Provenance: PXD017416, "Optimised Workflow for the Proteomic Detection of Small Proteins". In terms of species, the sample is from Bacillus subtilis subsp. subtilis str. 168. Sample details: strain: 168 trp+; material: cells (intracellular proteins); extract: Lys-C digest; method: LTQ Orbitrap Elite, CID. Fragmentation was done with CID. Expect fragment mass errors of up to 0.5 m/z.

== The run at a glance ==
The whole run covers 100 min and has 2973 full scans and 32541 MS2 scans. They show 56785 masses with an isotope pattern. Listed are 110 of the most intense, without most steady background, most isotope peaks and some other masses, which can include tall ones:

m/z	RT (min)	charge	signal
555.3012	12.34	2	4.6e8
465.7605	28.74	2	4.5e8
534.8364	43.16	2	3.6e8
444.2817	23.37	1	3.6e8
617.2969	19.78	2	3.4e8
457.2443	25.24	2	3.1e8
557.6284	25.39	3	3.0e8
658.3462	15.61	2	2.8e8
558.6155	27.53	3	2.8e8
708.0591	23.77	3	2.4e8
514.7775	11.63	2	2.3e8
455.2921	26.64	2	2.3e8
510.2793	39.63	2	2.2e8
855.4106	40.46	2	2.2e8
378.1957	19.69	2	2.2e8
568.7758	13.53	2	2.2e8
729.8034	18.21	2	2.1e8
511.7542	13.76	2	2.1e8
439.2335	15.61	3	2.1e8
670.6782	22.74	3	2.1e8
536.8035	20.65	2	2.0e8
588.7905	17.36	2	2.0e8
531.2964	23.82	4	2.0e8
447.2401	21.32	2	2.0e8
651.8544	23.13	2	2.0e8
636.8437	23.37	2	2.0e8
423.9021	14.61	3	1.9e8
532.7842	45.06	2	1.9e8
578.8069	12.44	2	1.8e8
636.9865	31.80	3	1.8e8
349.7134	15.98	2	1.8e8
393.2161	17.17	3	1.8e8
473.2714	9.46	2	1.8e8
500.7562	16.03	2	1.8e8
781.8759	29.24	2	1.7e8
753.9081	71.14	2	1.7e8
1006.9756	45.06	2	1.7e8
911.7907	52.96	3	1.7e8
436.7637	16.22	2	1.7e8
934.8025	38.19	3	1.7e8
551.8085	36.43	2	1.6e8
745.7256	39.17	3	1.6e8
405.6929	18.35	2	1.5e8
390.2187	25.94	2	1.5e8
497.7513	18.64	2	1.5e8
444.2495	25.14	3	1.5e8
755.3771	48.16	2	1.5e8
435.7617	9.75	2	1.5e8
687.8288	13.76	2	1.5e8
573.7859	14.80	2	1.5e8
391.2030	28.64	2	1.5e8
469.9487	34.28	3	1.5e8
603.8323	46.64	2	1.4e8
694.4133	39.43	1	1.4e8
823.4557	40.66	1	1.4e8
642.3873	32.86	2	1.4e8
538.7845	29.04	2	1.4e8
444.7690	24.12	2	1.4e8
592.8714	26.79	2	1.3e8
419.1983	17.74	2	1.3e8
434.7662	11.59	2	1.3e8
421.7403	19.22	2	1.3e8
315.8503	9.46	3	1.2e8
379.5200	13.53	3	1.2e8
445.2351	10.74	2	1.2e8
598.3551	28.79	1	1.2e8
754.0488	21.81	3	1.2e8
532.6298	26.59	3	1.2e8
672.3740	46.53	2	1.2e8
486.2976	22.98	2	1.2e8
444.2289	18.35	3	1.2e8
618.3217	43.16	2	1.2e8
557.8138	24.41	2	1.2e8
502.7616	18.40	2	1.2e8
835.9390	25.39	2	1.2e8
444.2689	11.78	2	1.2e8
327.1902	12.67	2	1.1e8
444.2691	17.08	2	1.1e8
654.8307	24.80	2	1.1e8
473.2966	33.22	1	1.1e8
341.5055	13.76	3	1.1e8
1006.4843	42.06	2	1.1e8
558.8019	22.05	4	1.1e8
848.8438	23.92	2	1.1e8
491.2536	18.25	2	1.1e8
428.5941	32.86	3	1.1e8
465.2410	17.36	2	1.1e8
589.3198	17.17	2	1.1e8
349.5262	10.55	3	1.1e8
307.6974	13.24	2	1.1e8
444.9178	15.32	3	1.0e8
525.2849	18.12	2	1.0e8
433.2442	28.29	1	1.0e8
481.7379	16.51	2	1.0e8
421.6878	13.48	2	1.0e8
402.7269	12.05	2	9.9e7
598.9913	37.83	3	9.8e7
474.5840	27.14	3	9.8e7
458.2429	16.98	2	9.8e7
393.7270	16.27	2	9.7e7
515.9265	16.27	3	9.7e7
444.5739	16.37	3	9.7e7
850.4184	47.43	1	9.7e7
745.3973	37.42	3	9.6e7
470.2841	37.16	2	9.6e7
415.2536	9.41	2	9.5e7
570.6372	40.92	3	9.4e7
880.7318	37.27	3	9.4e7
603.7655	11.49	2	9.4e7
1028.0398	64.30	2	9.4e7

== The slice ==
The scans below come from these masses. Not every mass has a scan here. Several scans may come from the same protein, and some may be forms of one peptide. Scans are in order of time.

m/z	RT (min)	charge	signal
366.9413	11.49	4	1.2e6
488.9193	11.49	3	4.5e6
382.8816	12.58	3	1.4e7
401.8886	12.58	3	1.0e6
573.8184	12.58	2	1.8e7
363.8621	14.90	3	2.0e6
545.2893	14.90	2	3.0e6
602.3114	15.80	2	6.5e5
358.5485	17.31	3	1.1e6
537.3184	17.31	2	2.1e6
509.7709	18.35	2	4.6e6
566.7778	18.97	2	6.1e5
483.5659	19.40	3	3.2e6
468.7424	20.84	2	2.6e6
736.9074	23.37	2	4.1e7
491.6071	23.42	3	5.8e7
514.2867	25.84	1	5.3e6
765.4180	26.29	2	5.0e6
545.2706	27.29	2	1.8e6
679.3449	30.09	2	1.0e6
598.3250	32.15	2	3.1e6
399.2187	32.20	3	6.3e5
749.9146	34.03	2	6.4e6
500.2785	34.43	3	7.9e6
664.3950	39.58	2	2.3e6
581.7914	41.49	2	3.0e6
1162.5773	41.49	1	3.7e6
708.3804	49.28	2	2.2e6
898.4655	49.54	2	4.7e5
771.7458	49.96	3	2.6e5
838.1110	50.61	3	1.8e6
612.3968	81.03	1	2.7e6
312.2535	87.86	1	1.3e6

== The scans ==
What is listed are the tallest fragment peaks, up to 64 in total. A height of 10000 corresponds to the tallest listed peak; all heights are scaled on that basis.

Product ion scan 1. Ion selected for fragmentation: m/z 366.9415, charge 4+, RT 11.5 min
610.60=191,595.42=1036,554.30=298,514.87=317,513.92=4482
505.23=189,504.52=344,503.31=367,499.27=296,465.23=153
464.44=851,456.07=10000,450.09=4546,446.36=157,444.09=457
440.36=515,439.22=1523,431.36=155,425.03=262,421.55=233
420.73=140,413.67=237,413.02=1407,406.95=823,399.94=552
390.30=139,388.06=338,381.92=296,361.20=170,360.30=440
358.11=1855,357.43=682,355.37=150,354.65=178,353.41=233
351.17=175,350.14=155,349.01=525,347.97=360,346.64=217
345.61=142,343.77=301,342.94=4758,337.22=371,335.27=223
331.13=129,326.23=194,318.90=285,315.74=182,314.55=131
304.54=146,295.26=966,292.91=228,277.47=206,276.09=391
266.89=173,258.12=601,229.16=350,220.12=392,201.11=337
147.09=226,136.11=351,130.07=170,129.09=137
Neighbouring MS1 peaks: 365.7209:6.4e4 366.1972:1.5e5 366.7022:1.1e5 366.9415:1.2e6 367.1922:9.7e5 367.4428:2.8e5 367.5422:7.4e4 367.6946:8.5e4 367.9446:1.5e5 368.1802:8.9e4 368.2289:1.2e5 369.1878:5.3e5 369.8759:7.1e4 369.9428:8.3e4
Potential peptides:
1. VERQRELDYEK (prob. 99%)
Fragment ions: immonium Y at 136.11; y_1 at 147.09; a_2 at 201.11; b_2 at 229.16; y_2-H2O at 258.12; y_2 at 276.09; b_8^3 at 342.94; y_9^3 at 413.02; y_3 at 439.22; y_3 iso1 at 440.36; y_10^3 or b_7^2 at 456.07; b_8^2 at 513.92; y_4 at 554.30; b_9^2 at 595.42

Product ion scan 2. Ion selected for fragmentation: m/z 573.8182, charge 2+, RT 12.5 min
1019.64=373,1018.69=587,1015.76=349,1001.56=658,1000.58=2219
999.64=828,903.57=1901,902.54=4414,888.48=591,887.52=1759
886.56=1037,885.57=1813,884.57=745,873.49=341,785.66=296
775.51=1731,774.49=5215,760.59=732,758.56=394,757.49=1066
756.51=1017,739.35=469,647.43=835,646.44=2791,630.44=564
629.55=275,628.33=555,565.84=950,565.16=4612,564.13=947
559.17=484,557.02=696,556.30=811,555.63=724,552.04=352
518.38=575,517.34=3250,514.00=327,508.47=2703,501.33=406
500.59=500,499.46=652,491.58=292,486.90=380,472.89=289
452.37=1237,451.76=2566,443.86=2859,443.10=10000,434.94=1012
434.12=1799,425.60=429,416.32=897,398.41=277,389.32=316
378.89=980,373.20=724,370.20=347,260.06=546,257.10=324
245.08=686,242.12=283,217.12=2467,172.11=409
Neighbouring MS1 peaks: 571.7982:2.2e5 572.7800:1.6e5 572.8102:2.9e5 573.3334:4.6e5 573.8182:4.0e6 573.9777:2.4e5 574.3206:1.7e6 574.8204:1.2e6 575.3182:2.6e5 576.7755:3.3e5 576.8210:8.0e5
Potential peptides:
1. MIQQETRLK (prob. 99%)
Fragment ions: a_2 at 217.12; b_2 at 245.08; b_3 at 373.20; y_6-H2O^2 at 378.89; y_3-H2O at 398.41; y_3 at 416.32; y_7^2 at 451.76; b_4 at 501.33; y_8^2 at 508.47; y_4 at 517.34; y_4 iso1 at 518.38; p-H2O^2 at 565.16; y_5-H2O at 628.33; b_5 at 630.44; y_5 at 646.44; y_5 iso1 at 647.43; y_6-H2O at 756.51; y_6-NH3 at 757.49; y_6-NH3 iso1 at 758.56; y_6 at 774.49; y_6 iso1 at 775.51; y_7-H2O at 884.57; y_7-NH3 at 885.57; y_7-NH3 iso1 at 886.56; b_7 at 887.52; b_7 iso1 at 888.48; y_7 at 902.54; y_7 iso1 at 903.57; b_8 at 1000.58; b_8 iso1 at 1001.56; y_8 at 1015.76

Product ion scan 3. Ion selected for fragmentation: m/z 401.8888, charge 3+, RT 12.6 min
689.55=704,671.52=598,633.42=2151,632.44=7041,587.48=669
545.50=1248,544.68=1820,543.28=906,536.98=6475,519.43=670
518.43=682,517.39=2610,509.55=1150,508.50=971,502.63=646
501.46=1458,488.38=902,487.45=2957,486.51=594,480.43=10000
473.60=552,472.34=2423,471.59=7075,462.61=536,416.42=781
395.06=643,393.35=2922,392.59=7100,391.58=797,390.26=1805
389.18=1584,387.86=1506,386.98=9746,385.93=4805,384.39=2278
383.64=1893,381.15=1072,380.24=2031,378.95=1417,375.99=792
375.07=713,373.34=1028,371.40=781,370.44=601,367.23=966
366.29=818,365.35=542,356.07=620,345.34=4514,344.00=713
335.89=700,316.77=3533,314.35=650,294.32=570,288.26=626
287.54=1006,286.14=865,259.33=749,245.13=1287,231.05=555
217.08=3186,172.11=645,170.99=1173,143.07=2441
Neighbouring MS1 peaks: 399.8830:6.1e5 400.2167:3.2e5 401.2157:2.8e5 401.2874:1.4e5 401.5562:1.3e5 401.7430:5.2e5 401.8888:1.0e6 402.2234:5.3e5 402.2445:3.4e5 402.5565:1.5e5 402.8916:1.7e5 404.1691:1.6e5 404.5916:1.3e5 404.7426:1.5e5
Against scan 2, the neutral mass is about 57.02 Da heavier. Recurring here: scan 2's b_2, b_3 and y_4. Shifted by that mass, divided by the ion's charge: that scan's y_7^2 to 480.43, y_8^2 to 536.98.
Potential peptides:
1. MIQQE(+57.02)TRLK (prob. 75%)
Fragment ions: a_2 at 217.08; b_2 at 245.13; y_4^2 at 259.33; a_3 at 345.34; b_3 at 373.34; b_6-H2O^2 at 385.93; y_7^2 at 480.43; y_4 at 517.39; y_4 iso1 at 518.43; y_8^2 at 536.98

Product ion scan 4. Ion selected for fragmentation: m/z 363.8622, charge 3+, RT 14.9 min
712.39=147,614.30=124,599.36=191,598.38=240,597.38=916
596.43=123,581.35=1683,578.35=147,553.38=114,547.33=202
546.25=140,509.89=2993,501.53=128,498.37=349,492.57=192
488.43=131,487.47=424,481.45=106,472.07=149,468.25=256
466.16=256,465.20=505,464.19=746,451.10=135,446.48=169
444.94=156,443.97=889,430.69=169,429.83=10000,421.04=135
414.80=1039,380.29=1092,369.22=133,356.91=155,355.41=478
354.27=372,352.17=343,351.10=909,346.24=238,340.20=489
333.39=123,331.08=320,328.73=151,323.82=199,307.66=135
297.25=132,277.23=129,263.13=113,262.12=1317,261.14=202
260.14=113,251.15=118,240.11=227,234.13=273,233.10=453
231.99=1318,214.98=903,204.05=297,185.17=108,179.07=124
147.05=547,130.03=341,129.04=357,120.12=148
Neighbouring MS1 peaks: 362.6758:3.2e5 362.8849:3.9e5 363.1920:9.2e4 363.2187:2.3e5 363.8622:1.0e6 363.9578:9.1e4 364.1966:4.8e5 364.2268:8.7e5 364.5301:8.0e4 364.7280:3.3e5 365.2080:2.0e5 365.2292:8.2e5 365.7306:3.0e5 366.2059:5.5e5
Potential peptides:
1. AC(+57.02)VIIRDDK (prob. 99%)
Fragment ions: y_1-H2O at 129.04; y_1 at 147.05; a_2 at 204.05; b_2-NH3 at 214.98; b_2 at 231.99; y_2 at 262.12; b_3 at 331.08; y_6^2 at 380.29; b_7^2 at 414.80; y_7^2 at 429.83; y_8^2 at 509.89

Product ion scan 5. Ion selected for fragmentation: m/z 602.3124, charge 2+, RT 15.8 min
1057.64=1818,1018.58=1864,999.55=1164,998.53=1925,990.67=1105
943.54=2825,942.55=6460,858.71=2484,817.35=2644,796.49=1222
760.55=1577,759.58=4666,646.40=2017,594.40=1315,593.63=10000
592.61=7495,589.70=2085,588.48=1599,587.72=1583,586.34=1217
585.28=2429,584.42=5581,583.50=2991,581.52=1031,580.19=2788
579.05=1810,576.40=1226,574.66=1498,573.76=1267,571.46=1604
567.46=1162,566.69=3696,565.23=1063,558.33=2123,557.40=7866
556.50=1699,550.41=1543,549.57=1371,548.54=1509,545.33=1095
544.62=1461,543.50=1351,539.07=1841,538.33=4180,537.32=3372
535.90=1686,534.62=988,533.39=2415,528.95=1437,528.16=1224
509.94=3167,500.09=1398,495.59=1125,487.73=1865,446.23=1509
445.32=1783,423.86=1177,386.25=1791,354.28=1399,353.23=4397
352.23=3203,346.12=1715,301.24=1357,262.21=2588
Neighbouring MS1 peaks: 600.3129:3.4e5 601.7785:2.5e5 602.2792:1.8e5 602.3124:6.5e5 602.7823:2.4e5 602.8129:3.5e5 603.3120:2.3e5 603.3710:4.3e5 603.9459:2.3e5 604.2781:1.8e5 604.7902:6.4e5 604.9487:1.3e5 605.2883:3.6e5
Relative to scan 4, the neutral mass is about 114.05 Da heavier. Shared peaks include that scan's y_2 and y_8^2. Shifted by that mass: scan 4's b_2 to 346.12 (b_3 here), b_3 to 445.32 (b_4 here).
Potential peptides:
1. NAC(+57.02)VIIRDDK (prob. 99%)
Fragment ions: y_2 at 262.21; b_3 at 346.12; b_4 at 445.32; y_8^2 at 509.94; y_4 at 533.39; y_9^2 at 545.33; p-H2O^2 at 593.63; y_5 at 646.40; y_6 at 759.58; y_6 iso1 at 760.55; y_7 at 858.71; b_8 at 942.55; b_8 iso1 at 943.54; y_8 at 1018.58; b_9 at 1057.64

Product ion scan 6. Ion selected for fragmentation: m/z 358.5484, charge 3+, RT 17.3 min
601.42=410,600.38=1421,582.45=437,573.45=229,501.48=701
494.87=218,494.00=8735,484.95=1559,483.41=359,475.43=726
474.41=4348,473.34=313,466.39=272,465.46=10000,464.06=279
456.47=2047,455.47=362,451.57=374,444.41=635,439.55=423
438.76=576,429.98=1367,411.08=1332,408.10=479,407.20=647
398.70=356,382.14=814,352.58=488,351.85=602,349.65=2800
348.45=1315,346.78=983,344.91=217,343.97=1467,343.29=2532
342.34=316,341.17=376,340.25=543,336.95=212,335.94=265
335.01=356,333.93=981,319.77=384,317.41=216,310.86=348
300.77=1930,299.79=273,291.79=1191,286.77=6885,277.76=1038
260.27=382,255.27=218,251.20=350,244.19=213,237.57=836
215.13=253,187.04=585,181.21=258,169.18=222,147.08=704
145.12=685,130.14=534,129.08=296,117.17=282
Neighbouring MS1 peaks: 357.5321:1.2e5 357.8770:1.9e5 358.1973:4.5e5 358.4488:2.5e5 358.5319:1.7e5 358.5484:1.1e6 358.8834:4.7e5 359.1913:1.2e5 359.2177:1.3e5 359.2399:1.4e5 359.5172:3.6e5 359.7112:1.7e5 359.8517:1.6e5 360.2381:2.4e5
Potential peptides:
1. SGAREVLTIK (prob. 99%)
Fragment ions: a_2 at 117.17; b_2 at 145.12; y_1 at 147.08; y_2 at 260.27; y_5^2 or y_7^3 at 286.77; b_6-H2O^2 at 291.79; b_6^2 at 300.77; b_7-H2O^2 at 348.45; y_7^2 at 429.98; y_8-H2O^2 or y_4-H2O at 456.47; y_8^2 at 465.46; y_4 at 474.41; y_4 iso1 at 475.43; y_9-H2O^2 at 484.95; y_9^2 at 494.00; y_5 at 573.45; b_6 at 600.38; b_6 iso1 at 601.42

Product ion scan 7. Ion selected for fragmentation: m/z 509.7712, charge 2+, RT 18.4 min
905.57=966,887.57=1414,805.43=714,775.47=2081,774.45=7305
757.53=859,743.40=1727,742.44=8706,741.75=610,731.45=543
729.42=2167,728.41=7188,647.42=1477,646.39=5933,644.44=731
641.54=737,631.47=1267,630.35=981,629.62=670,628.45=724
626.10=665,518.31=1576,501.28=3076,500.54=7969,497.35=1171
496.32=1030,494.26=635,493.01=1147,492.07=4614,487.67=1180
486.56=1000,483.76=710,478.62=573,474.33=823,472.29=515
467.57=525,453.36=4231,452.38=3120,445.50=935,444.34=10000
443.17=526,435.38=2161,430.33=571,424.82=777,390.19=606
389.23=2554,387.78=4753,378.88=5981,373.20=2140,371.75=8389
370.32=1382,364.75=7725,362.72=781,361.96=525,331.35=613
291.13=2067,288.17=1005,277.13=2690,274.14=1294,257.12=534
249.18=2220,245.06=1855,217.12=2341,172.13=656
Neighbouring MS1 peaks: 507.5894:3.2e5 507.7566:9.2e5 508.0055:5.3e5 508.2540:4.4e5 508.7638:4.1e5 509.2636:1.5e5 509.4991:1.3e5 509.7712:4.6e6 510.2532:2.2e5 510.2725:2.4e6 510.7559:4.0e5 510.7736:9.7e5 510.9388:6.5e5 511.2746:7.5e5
Against scan 2, this peptide measures about 128.09 Da lighter. Recurring here: scan 2's b_2, b_3 and b_5. Shifted by that mass: scan 2's y_3 to 288.17 (y_2 here), y_4 to 389.23 (y_3 here), y_5 to 518.31 (y_4 here), y_6 to 646.39 (y_5 here), y_7 to 774.45 (y_6 here).
Potential peptides:
1. MIQQETRL (prob. 99%)
Fragment ions: a_2 at 217.12; b_2 at 245.06; y_2 at 288.17; b_3 at 373.20; y_6^2 at 387.78; y_3 at 389.23; y_3 iso1 at 390.19; y_7-H2O^2 or b_7-H2O^2 at 435.38; y_7^2 or b_7^2 at 444.34; p-H2O^2 at 500.54; y_4 at 518.31; y_5-H2O at 628.45; b_5 at 630.35; y_5 at 646.39; y_5 iso1 at 647.42; b_6 at 731.45; y_6 at 774.45; y_6 iso1 at 775.47; y_7 at 887.57

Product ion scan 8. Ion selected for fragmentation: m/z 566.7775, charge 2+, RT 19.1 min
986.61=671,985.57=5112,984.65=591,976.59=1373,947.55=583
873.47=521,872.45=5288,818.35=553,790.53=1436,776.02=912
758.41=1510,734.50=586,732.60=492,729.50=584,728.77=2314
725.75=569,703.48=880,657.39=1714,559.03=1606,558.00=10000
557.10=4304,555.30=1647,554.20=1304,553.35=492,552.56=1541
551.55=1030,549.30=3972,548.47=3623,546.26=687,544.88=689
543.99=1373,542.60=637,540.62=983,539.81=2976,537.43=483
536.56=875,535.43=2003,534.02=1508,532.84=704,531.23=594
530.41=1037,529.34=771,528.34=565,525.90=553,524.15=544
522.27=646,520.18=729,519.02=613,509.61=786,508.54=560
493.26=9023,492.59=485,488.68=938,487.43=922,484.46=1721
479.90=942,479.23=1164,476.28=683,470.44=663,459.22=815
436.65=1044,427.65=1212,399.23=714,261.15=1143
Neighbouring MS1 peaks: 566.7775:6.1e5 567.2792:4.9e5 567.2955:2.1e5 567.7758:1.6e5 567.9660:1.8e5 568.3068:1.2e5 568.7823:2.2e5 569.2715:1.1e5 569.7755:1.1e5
Potential peptides:
1. RIEEETNLE (prob. 99%)
Fragment ions: y_2 at 261.15; b_3 at 399.23; y_4-NH3 at 459.22; y_4 at 476.28; b_8^2 at 493.26; b_4 at 528.34; p-H2O^2 at 558.00; b_5 at 657.39; y_6 at 734.50; b_6 at 758.41; b_7 at 872.45; b_7 iso1 at 873.47; y_8 at 976.59; b_8 at 985.57; b_8 iso1 at 986.61

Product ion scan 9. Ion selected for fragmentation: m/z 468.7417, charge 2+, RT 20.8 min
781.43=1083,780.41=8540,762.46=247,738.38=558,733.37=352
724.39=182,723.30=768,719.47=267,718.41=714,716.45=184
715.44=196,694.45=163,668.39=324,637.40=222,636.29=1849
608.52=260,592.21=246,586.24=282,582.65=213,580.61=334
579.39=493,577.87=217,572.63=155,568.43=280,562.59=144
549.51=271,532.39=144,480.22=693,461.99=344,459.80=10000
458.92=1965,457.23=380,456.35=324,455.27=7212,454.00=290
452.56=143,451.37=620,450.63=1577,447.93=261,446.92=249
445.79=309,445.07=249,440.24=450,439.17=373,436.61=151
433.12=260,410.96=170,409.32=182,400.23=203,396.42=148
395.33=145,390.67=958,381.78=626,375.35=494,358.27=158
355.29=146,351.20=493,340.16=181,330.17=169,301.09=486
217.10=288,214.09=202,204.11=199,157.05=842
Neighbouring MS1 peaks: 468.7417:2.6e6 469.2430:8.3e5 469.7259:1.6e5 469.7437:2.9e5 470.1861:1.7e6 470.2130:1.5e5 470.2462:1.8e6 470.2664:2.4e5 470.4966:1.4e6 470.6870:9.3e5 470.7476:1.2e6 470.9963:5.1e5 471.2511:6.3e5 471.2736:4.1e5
Potential peptides:
1. GVGSGVEFGK (prob. 99%)
Fragment ions: b_2 at 157.05; y_2 at 204.11; b_3 at 214.09; b_4 at 301.09; y_3 at 351.20; y_8^2 at 390.67; b_6-H2O at 439.17; b_6 at 457.23; p-H2O^2 at 459.80; y_4 at 480.22; y_5 at 579.39; b_7 at 586.24; y_6 at 636.29; y_6 iso1 at 637.40; y_7 at 723.30; y_7 iso1 at 724.39; b_8 at 733.37; y_8 at 780.41; y_8 iso1 at 781.43

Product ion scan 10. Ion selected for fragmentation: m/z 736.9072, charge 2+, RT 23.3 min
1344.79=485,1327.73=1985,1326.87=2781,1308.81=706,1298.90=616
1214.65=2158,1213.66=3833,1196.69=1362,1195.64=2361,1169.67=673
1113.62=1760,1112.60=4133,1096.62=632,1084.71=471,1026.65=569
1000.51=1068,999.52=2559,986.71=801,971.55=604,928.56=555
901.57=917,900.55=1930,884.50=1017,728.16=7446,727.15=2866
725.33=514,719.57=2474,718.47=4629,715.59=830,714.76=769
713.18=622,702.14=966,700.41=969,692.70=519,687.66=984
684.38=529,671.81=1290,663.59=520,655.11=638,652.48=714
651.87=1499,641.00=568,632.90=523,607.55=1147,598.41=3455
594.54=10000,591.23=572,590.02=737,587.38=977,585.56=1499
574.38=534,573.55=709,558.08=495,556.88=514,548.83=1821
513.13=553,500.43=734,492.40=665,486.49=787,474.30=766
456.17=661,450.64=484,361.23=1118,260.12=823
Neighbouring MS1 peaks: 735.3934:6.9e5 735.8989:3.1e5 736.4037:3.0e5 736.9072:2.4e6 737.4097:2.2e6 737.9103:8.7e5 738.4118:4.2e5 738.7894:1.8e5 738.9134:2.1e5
Against scan 6, the neutral mass is about 399.18 Da heavier. Recurring here: that scan's y_2, y_4 and y_5. Moved by the same mass: that scan's b_6 to 999.52 (b_10 here).
Potential peptides:
1. VADNSGAREVLTIK (prob. 98%)
Fragment ions: y_2 at 260.12; y_3 at 361.23; y_4 at 474.30; y_5 at 573.55; y_11-H2O^2 at 585.56; y_11^2 at 594.54; b_12-H2O^2 or b_7-NH3 at 598.41; b_12^2 at 607.55; y_12^2 at 651.87; y_6-H2O at 684.38; y_13^2 at 687.66; p-H2O^2 at 728.16; b_9 at 900.55; b_9 iso1 at 901.57; a_10 at 971.55; y_9 at 986.71; b_10 at 999.52; b_10 iso1 at 1000.51; b_11 at 1112.60; b_11 iso1 at 1113.62; y_11-H2O at 1169.67; b_12-H2O at 1195.64; b_12-H2O iso1 at 1196.69; b_12 at 1213.66; b_12 iso1 at 1214.65; b_13-H2O at 1308.81; b_13 at 1326.87; b_13 iso1 at 1327.73

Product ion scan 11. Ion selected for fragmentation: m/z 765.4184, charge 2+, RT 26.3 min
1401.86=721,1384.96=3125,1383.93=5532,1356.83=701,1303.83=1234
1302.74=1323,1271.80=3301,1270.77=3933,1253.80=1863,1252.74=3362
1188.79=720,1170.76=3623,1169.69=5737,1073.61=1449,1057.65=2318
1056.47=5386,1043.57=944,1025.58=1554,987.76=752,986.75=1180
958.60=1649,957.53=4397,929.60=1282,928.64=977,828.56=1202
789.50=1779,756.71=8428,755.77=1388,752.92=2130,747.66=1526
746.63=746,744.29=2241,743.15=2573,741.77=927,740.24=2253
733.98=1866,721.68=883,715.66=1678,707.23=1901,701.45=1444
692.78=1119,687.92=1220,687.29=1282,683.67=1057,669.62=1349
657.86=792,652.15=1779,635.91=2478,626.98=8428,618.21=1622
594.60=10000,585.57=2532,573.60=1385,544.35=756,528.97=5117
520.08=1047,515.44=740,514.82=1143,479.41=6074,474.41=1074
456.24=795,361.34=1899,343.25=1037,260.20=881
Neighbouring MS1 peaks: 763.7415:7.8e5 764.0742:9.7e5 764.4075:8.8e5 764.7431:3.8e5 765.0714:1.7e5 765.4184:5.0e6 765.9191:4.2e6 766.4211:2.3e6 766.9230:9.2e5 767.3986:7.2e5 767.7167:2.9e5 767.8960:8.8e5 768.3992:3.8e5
Relative to scan 10, the neutral mass is about 57.02 Da heavier. Shared peaks include scan 10's y_2, y_3, y_4, y_5, y_9, y_11^2 and y_12^2. Shifted by that mass, divided by the ion's charge: that scan's b_9 to 957.53, b_10 to 1056.47, b_11 to 1169.69, b_12 to 1270.77, b_12^2 to 635.91.
Potential peptides:
1. (+57.02)-VADNSGAREVLTIK (prob. 75%)
Fragment ions: y_2 at 260.20; b_3 at 343.25; y_3 at 361.34; y_4 at 474.41; b_9^2 at 479.41; b_10^2 at 528.97; b_5 at 544.35; y_5 at 573.60; b_11^2 or y_11-H2O^2 at 585.57; y_11^2 at 594.60; b_12^2 at 635.91; y_12^2 at 652.15; p-H2O^2 at 756.71; b_8 at 828.56; y_8 at 929.60; b_9 at 957.53; b_9 iso1 at 958.60; y_9 at 986.75; y_9 iso1 at 987.76; b_10 at 1056.47; b_10 iso1 at 1057.65; y_10 at 1073.61; b_11 at 1169.69; b_11 iso1 at 1170.76; b_12-H2O at 1252.74; b_12-H2O iso1 at 1253.80; b_12 at 1270.77; b_12 iso1 at 1271.80; y_12 at 1302.74; y_12 iso1 at 1303.83; y_13-NH3 at 1356.83; b_13 at 1383.93; b_13 iso1 at 1384.96

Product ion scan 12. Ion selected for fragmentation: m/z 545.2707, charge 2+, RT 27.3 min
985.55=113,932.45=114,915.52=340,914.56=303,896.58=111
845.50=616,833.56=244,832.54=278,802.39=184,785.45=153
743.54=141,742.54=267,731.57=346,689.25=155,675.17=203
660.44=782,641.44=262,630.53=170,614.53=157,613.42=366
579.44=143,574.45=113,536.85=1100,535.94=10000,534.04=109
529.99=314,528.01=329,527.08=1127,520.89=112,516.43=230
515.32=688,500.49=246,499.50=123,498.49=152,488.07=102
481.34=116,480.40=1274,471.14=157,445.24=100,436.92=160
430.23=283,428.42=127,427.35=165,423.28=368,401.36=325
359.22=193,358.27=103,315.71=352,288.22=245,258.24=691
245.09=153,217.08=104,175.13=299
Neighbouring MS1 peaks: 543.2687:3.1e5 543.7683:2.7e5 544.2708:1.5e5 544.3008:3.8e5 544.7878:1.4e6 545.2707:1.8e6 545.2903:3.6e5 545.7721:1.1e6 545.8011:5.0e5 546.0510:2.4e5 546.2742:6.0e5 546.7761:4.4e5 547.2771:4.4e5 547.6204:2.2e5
Potential peptides:
1. DENAC(+57.02)VIIR (prob. 99%)
Fragment ions: y_1 at 175.13; y_2 at 288.22; y_3 at 401.36; y_7^2 at 423.28; b_4 at 430.23; y_4 at 500.49; p-H2O^2 at 535.94; y_5 at 660.44; y_6 at 731.57; y_7 at 845.50; b_8 at 915.52

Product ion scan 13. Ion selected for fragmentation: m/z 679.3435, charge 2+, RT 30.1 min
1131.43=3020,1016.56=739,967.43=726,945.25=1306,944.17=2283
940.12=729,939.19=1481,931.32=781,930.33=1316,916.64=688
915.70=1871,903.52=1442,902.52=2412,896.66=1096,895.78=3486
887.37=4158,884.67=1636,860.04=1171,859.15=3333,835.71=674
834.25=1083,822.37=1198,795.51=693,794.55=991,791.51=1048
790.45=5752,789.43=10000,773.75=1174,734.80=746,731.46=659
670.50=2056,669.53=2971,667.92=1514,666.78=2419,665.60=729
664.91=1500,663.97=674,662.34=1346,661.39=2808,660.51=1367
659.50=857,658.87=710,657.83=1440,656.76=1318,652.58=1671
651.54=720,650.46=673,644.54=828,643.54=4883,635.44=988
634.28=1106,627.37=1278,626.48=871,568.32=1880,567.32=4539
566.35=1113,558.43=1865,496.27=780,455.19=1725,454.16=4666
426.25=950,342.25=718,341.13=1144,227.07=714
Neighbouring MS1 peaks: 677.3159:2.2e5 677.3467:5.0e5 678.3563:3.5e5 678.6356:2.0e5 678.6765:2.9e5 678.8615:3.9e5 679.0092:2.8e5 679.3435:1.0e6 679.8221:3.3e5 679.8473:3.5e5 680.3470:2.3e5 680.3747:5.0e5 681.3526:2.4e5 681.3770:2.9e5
Potential peptides:
1. LLDEPTNAIDEK (prob. 98%)
Fragment ions: b_2 at 227.07; y_10^2 at 566.35; b_6-H2O at 651.54; b_6 at 669.53; y_7 at 790.45; y_7 iso1 at 791.51; y_8 at 887.37; b_9 at 967.43; y_9 at 1016.56; y_10 at 1131.43

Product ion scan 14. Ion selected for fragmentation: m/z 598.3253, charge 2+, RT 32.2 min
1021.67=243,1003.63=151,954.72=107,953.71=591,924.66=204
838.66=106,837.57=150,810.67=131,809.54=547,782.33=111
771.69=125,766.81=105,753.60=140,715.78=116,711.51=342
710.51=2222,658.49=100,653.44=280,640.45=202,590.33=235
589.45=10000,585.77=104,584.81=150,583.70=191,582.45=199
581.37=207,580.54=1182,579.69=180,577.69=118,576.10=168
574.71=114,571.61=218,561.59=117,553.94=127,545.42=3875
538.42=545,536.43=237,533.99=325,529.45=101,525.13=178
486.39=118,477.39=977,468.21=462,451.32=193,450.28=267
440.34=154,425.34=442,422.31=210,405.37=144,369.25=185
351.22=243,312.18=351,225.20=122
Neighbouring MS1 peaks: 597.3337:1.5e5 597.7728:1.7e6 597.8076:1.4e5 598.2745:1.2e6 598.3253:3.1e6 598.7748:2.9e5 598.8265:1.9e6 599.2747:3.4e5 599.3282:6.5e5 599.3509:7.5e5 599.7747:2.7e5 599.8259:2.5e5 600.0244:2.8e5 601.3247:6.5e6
Potential peptides:
1. ELGSVGDIIHR (prob. 99%)
Fragment ions: y_2 at 312.18; y_3 at 425.34; y_9^2 at 477.39; y_10^2 at 533.99; y_4 at 538.42; p-H2O^2 at 589.45; b_7-H2O at 640.45; y_5 at 653.44; y_6 at 710.51; y_6 iso1 at 711.51; y_7 at 809.54; y_7 iso1 at 810.67; y_9 at 953.71; y_9 iso1 at 954.72; b_10 at 1021.67

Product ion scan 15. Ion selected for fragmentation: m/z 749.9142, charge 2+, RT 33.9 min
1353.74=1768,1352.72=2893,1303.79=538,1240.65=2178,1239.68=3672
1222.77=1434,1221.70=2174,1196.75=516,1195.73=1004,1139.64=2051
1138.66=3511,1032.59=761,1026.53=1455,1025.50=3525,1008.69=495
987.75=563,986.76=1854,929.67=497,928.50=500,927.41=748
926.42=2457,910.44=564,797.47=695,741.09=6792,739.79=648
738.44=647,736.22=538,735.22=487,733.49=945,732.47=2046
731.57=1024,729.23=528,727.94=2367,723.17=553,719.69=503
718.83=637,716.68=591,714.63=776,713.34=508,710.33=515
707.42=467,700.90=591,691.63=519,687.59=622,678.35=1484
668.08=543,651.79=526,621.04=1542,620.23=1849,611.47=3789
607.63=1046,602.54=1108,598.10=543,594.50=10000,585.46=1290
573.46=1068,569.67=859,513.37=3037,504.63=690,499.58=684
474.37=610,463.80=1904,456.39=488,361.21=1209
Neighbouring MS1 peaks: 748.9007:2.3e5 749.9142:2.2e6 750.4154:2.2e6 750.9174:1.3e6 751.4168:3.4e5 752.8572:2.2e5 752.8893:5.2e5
Relative to scan 10, this peptide measures about 26.01 Da heavier. Shared peaks include that scan's y_3, y_4, y_5, y_9, y_11^2, y_12^2 and y_13^2. Shifted by that mass: scan 10's b_9 to 926.42, b_10 to 1025.50, b_11 to 1138.66, b_12 to 1239.68, b_13 to 1352.72.
Potential peptides:
1. (+26.02)-VADNSGAREVLTIK (prob. 90%)
Fragment ions: y_3 at 361.21; b_9^2 at 463.80; y_4 at 474.37; b_5 or b_10^2 at 513.37; y_5 at 573.46; y_11-H2O^2 at 585.46; y_11^2 at 594.50; b_12-H2O^2 at 611.47; y_12^2 at 651.79; y_13-H2O^2 at 678.35; y_13^2 at 687.59; p-H2O^2 at 741.09; b_8 at 797.47; b_9 at 926.42; b_9 iso1 at 927.41; y_9 at 986.76; y_9 iso1 at 987.75; b_10 at 1025.50; b_10 iso1 at 1026.53; b_11 at 1138.66; b_11 iso1 at 1139.64; b_12-H2O at 1221.70; b_12-H2O iso1 at 1222.77; b_12 at 1239.68; b_12 iso1 at 1240.65; b_13 at 1352.72; b_13 iso1 at 1353.74

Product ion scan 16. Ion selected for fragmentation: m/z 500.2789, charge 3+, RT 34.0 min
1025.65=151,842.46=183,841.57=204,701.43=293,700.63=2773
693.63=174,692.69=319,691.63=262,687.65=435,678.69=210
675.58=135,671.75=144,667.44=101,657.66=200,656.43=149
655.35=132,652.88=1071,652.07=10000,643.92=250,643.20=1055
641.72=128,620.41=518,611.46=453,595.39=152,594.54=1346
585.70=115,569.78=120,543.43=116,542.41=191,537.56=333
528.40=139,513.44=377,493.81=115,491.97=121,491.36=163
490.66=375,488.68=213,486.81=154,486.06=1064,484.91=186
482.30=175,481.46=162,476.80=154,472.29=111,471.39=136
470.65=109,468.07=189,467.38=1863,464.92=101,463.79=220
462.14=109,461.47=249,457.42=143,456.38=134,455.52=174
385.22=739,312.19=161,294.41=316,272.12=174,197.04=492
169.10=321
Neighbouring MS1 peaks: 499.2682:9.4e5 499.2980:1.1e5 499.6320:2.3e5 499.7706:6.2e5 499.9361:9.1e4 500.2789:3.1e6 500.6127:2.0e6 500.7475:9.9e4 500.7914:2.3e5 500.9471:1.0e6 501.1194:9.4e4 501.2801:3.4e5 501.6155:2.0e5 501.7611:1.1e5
The same neutral mass as scan 15, in a different charge state and at about the same time. Recurring here: that scan's b_9^2, y_11^2, y_12^2 and y_13^2.
Potential peptides:
1. (+26.02)-VADNSGAREVLTIK (prob. 80%)
Fragment ions: a_2 at 169.10; b_2 at 197.04; b_9^2 at 463.79; y_10^2 at 537.56; y_11^2 at 594.54; b_12-H2O^2 at 611.46; b_12^2 at 620.41; y_12-H2O^2 or y_12-NH3^2 at 643.20; y_12^2 at 652.07; y_13^2 at 687.65; y_7-NH3 at 841.57

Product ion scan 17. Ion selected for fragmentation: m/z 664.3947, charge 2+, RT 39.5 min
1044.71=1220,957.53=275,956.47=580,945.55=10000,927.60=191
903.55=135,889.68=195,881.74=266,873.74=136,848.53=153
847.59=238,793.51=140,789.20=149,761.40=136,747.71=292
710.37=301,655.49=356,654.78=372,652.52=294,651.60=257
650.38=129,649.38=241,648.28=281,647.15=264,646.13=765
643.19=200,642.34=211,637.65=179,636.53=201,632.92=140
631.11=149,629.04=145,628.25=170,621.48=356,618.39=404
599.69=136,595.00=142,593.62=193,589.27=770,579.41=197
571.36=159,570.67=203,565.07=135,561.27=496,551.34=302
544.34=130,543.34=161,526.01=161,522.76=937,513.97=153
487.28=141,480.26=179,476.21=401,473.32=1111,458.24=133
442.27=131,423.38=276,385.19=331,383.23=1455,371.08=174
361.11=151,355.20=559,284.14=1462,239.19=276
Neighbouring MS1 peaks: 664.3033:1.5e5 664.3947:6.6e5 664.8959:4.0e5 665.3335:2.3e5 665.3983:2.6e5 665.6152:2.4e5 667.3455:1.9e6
Potential peptides:
1. GLIVPTEGSITIK (prob. 99%)
Fragment ions: b_3 at 284.14; a_4 at 355.20; b_4 at 383.23; y_9^2 at 473.32; y_10^2 at 522.76; y_5 at 561.27; y_6 at 618.39; p-H2O^2 at 655.49; b_7 at 710.37; y_9 at 945.55; y_10 at 1044.71

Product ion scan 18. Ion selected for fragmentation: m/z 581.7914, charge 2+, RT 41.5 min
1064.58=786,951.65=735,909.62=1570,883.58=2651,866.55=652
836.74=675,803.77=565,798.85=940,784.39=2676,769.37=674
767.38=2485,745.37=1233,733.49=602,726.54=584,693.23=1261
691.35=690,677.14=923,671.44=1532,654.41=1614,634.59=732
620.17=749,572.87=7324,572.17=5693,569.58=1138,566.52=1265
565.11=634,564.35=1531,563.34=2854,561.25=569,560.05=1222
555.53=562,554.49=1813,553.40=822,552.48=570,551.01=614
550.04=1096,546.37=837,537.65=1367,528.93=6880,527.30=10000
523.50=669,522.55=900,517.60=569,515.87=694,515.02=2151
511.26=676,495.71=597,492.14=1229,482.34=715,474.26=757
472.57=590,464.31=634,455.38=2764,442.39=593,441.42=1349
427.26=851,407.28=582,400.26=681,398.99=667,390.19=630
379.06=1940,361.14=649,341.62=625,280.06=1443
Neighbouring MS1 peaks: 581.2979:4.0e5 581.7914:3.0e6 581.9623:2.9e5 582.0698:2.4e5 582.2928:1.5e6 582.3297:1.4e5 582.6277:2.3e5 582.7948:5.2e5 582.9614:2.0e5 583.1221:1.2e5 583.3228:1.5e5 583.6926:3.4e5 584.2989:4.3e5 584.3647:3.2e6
Potential peptides:
1. TANIGDVIVC(+57.02)T (prob. 99%)
Fragment ions: y_2 at 280.06; y_3-H2O at 361.14; y_3 at 379.06; b_4 at 400.26; y_4-H2O at 474.26; y_4 at 492.14; b_6 at 572.17; p-H2O^2 at 572.87; b_7-NH3 at 654.41; b_7 at 671.44; y_7-H2O at 745.37; b_8-NH3 at 767.38; b_8 at 784.39; b_9-NH3 at 866.55; b_9 at 883.58

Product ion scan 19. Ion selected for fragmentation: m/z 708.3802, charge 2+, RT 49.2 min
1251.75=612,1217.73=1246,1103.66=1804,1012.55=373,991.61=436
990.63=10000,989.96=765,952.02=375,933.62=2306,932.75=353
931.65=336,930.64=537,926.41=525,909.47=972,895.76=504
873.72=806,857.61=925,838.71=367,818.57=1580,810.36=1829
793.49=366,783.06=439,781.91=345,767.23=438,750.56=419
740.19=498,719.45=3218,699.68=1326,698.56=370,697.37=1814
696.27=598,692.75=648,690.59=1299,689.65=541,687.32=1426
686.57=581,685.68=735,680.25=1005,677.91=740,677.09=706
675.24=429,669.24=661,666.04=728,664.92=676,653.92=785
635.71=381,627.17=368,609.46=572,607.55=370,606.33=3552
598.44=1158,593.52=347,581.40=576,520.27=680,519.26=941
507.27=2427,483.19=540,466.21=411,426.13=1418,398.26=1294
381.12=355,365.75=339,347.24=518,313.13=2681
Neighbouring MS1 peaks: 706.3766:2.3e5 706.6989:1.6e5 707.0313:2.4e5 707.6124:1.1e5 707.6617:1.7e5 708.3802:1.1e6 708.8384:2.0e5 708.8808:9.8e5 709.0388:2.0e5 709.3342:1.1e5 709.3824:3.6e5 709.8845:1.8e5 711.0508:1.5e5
Potential peptides:
1. (+26.02)-TANIGDVIVC(+57.02)TVK (prob. 85%)
Fragment ions: b_3 at 313.13; y_3 at 347.24; a_4 at 398.26; b_4 at 426.13; b_5-NH3 at 466.21; b_5 at 483.19; y_4 at 507.27; b_6-NH3 at 581.40; b_6 at 598.44; y_5 at 606.33; y_11^2 at 609.46; b_7-NH3 at 680.25; b_7 at 697.37; b_7 iso1 at 698.56; p-H2O^2 at 699.68; y_6 at 719.45; b_8-NH3 at 793.49; b_8 at 810.36; y_7 at 818.57; b_9 at 909.47; y_8 at 933.62; y_9 at 990.63; y_9 iso1 at 991.61; y_10 at 1103.66; y_11 at 1217.73; b_12-H2O at 1251.75

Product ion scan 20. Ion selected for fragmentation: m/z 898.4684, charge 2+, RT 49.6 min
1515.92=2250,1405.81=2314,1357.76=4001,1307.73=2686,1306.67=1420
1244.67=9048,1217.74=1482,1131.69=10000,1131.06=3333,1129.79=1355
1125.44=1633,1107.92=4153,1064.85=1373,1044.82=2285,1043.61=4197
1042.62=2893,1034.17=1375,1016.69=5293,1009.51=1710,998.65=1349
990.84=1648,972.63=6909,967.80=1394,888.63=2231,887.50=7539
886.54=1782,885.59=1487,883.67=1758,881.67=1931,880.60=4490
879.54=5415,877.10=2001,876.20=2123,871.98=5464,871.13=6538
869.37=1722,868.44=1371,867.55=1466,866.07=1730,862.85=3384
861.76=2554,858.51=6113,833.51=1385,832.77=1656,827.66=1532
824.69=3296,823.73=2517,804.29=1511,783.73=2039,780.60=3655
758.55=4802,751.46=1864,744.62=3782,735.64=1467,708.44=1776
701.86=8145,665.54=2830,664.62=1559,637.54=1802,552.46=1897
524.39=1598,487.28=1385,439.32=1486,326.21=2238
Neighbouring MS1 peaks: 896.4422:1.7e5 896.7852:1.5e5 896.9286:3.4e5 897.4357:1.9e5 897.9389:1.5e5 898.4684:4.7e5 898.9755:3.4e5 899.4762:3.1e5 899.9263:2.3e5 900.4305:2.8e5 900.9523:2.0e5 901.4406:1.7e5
Relative to scan 13, this peptide measures about 438.25 Da heavier. Recurring here: scan 13's y_8, y_9 and y_10. Moved by the same mass: scan 13's b_2 to 665.54 (b_6 here), b_6 to 1107.92 (b_10 here), b_9 to 1405.81 (b_13 here).
Potential peptides:
1. PDILLLDEPTNAIDEK (prob. 99%)
Fragment ions: b_3 at 326.21; b_4 at 439.32; y_4-NH3 at 487.28; a_5 at 524.39; b_5 at 552.46; a_6 at 637.54; b_6 at 665.54; b_7 at 780.60; y_8 at 887.50; y_8 iso1 at 888.63; y_9-H2O at 998.65; y_9 at 1016.69; b_10 at 1107.92; y_10 at 1131.69; y_11 at 1244.67; y_12 at 1357.76; b_13 at 1405.81

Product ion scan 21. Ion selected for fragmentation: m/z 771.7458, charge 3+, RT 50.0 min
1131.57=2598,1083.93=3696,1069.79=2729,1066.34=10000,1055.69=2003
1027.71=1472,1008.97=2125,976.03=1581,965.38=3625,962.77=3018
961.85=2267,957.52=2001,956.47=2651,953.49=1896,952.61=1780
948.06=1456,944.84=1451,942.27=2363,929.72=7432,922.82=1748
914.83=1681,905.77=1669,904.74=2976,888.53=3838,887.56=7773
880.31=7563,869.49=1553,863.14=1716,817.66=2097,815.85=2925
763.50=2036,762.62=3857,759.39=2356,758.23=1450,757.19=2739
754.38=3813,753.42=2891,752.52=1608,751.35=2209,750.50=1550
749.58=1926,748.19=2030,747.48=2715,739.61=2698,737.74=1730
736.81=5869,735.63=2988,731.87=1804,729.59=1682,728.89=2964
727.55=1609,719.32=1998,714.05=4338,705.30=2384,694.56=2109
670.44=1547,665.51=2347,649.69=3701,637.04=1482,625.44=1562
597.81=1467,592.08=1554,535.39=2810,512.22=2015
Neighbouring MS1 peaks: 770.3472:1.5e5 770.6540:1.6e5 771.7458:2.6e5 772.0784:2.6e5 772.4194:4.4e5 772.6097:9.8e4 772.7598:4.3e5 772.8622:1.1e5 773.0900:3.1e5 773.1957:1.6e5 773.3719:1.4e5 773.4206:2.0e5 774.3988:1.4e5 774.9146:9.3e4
Against scan 20, the neutral mass is about 517.29 Da heavier. The peaks in common include scan 20's y_8 and y_10. Shifted by that mass: that scan's b_4 to 956.47 (b_8 here), b_5 to 1069.79 (b_9 here).
Potential peptides:
1. IFEKPDILLLDEPTNAIDEK (prob. 99%)
Fragment ions: b_9^2 at 535.39; b_10^2 at 592.08; b_11^2 at 649.69; b_12^2 at 714.05; b_13^2 at 762.62; y_8 at 887.56; y_8 iso1 at 888.53; b_8 at 956.47; b_8 iso1 at 957.52; y_17^2 at 962.77; b_9 at 1069.79; b_19^2 at 1083.93; y_10 at 1131.57

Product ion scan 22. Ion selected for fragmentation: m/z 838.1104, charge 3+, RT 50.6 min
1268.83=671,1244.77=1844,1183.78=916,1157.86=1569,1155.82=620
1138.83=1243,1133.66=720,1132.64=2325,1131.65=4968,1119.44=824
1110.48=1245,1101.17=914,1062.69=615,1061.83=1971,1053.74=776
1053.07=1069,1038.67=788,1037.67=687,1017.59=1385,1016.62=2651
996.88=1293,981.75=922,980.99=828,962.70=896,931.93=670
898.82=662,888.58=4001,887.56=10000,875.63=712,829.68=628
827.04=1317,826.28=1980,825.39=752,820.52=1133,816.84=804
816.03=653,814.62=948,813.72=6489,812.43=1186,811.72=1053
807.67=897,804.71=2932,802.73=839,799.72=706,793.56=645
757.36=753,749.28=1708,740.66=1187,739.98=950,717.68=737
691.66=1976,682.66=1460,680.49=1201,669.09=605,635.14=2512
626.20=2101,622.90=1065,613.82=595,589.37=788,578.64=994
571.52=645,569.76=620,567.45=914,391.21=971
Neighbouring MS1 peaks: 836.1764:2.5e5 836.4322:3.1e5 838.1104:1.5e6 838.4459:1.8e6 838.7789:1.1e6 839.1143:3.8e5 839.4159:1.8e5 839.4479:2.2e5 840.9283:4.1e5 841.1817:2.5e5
Against scan 21, the neutral mass is about 199.09 Da heavier. Shared peaks include scan 21's y_8, y_10 and y_17^2. Moved by the same mass, divided by the ion's charge: that scan's b_8 to 1155.82 (b_10 here), b_9 to 1268.83 (b_11 here), b_9^2 to 635.14 (b_11^2 here), b_10^2 to 691.66 (b_12^2 here), b_11^2 to 749.28 (b_13^2 here).
Potential peptides:
1. QAIFEKPDILLLDEPTNAIDEK (prob. 99%)
Fragment ions: y_3 at 391.21; b_5-H2O at 571.52; b_10^2 at 578.64; b_5 at 589.37; y_11^2 at 622.90; b_11-H2O^2 at 626.20; b_11^2 at 635.14; b_12-H2O^2 at 682.66; b_12^2 at 691.66; b_6 at 717.68; b_13-H2O^2 at 739.98; b_13^2 at 749.28; b_14-H2O^2 at 804.71; b_14^2 at 813.72; y_8 at 887.56; y_8 iso1 at 888.58; y_16^2 at 898.82; y_17^2 at 962.70; y_9 at 1016.62; y_9 iso1 at 1017.59; b_19^2 at 1061.83; b_20^2 at 1119.44; y_10 at 1131.65; y_10 iso1 at 1132.64; b_10 at 1155.82; b_21^2 or y_21-H2O^2 at 1183.78; y_11 at 1244.77; b_11 at 1268.83

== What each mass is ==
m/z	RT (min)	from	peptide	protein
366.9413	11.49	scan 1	VERQRELDYEK	yuzK
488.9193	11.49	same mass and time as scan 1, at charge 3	VERQRELDYEK	yuzK
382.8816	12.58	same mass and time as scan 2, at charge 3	MIQQETRLK	rplN
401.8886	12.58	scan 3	MIQQE(+57.02)TRLK (uncertain)	rplN, if the peptide is right
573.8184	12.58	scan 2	MIQQETRLK	rplN
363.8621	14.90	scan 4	AC(+57.02)VIIRDDK	rplN
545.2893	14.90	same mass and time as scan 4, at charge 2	AC(+57.02)VIIRDDK	rplN
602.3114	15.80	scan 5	NAC(+57.02)VIIRDDK	rplN
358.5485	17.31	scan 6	SGAREVLTIK	rplN
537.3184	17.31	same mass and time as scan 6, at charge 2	SGAREVLTIK	rplN
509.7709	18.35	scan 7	MIQQETRL	rplN
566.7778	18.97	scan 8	RIEEETNLE	pfkA
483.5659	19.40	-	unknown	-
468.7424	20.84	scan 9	GVGSGVEFGK	pfkA
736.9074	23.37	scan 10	VADNSGAREVLTIK	rplN
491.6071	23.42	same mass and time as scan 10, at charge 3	VADNSGAREVLTIK	rplN
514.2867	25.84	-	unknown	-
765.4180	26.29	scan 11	(+57.02)-VADNSGAREVLTIK (uncertain)	rplN, if the peptide is right
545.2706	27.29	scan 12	DENAC(+57.02)VIIR	rplN
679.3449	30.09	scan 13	LLDEPTNAIDEK	yybJ
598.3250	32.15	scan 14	ELGSVGDIIHR	pfkA
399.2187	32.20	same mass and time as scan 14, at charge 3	ELGSVGDIIHR	pfkA
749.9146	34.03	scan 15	(+26.02)-VADNSGAREVLTIK	rplN
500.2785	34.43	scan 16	(+26.02)-VADNSGAREVLTIK (uncertain)	rplN, if the peptide is right
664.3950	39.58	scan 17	GLIVPTEGSITIK	yybJ
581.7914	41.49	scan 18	TANIGDVIVC(+57.02)T	rplN
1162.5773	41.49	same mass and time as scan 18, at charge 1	TANIGDVIVC(+57.02)T	rplN
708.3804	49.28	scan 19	(+26.02)-TANIGDVIVC(+57.02)TVK	rplN
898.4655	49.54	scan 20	PDILLLDEPTNAIDEK	yybJ
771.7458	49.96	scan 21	IFEKPDILLLDEPTNAIDEK	yybJ
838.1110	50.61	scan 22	QAIFEKPDILLLDEPTNAIDEK	yybJ
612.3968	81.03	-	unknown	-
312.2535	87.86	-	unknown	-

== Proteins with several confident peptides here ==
- Scans 2, 4, 5, 6, 7, 10, 12, 15, 18 and 19: 9 peptides of Large ribosomal subunit protein uL14 (rplN, P12875). These scans cover residues 1-23, 32-44 and 80-91 of its 122 residues. Scans 3, 11 and 16 may belong here too.
- Scans 8, 9 and 14: 3 peptides of ATP-dependent 6-phosphofructokinase (pfkA, O34529). These scans cover residues 53-63 and 223-241 of its 319 residues.
- Scans 13, 17, 20, 21 and 22: 5 peptides of Uncharacterized ABC transporter ATP-binding protein YybJ (yybJ, P37494). These scans cover residues 49-61 and 141-162 of its 218 residues.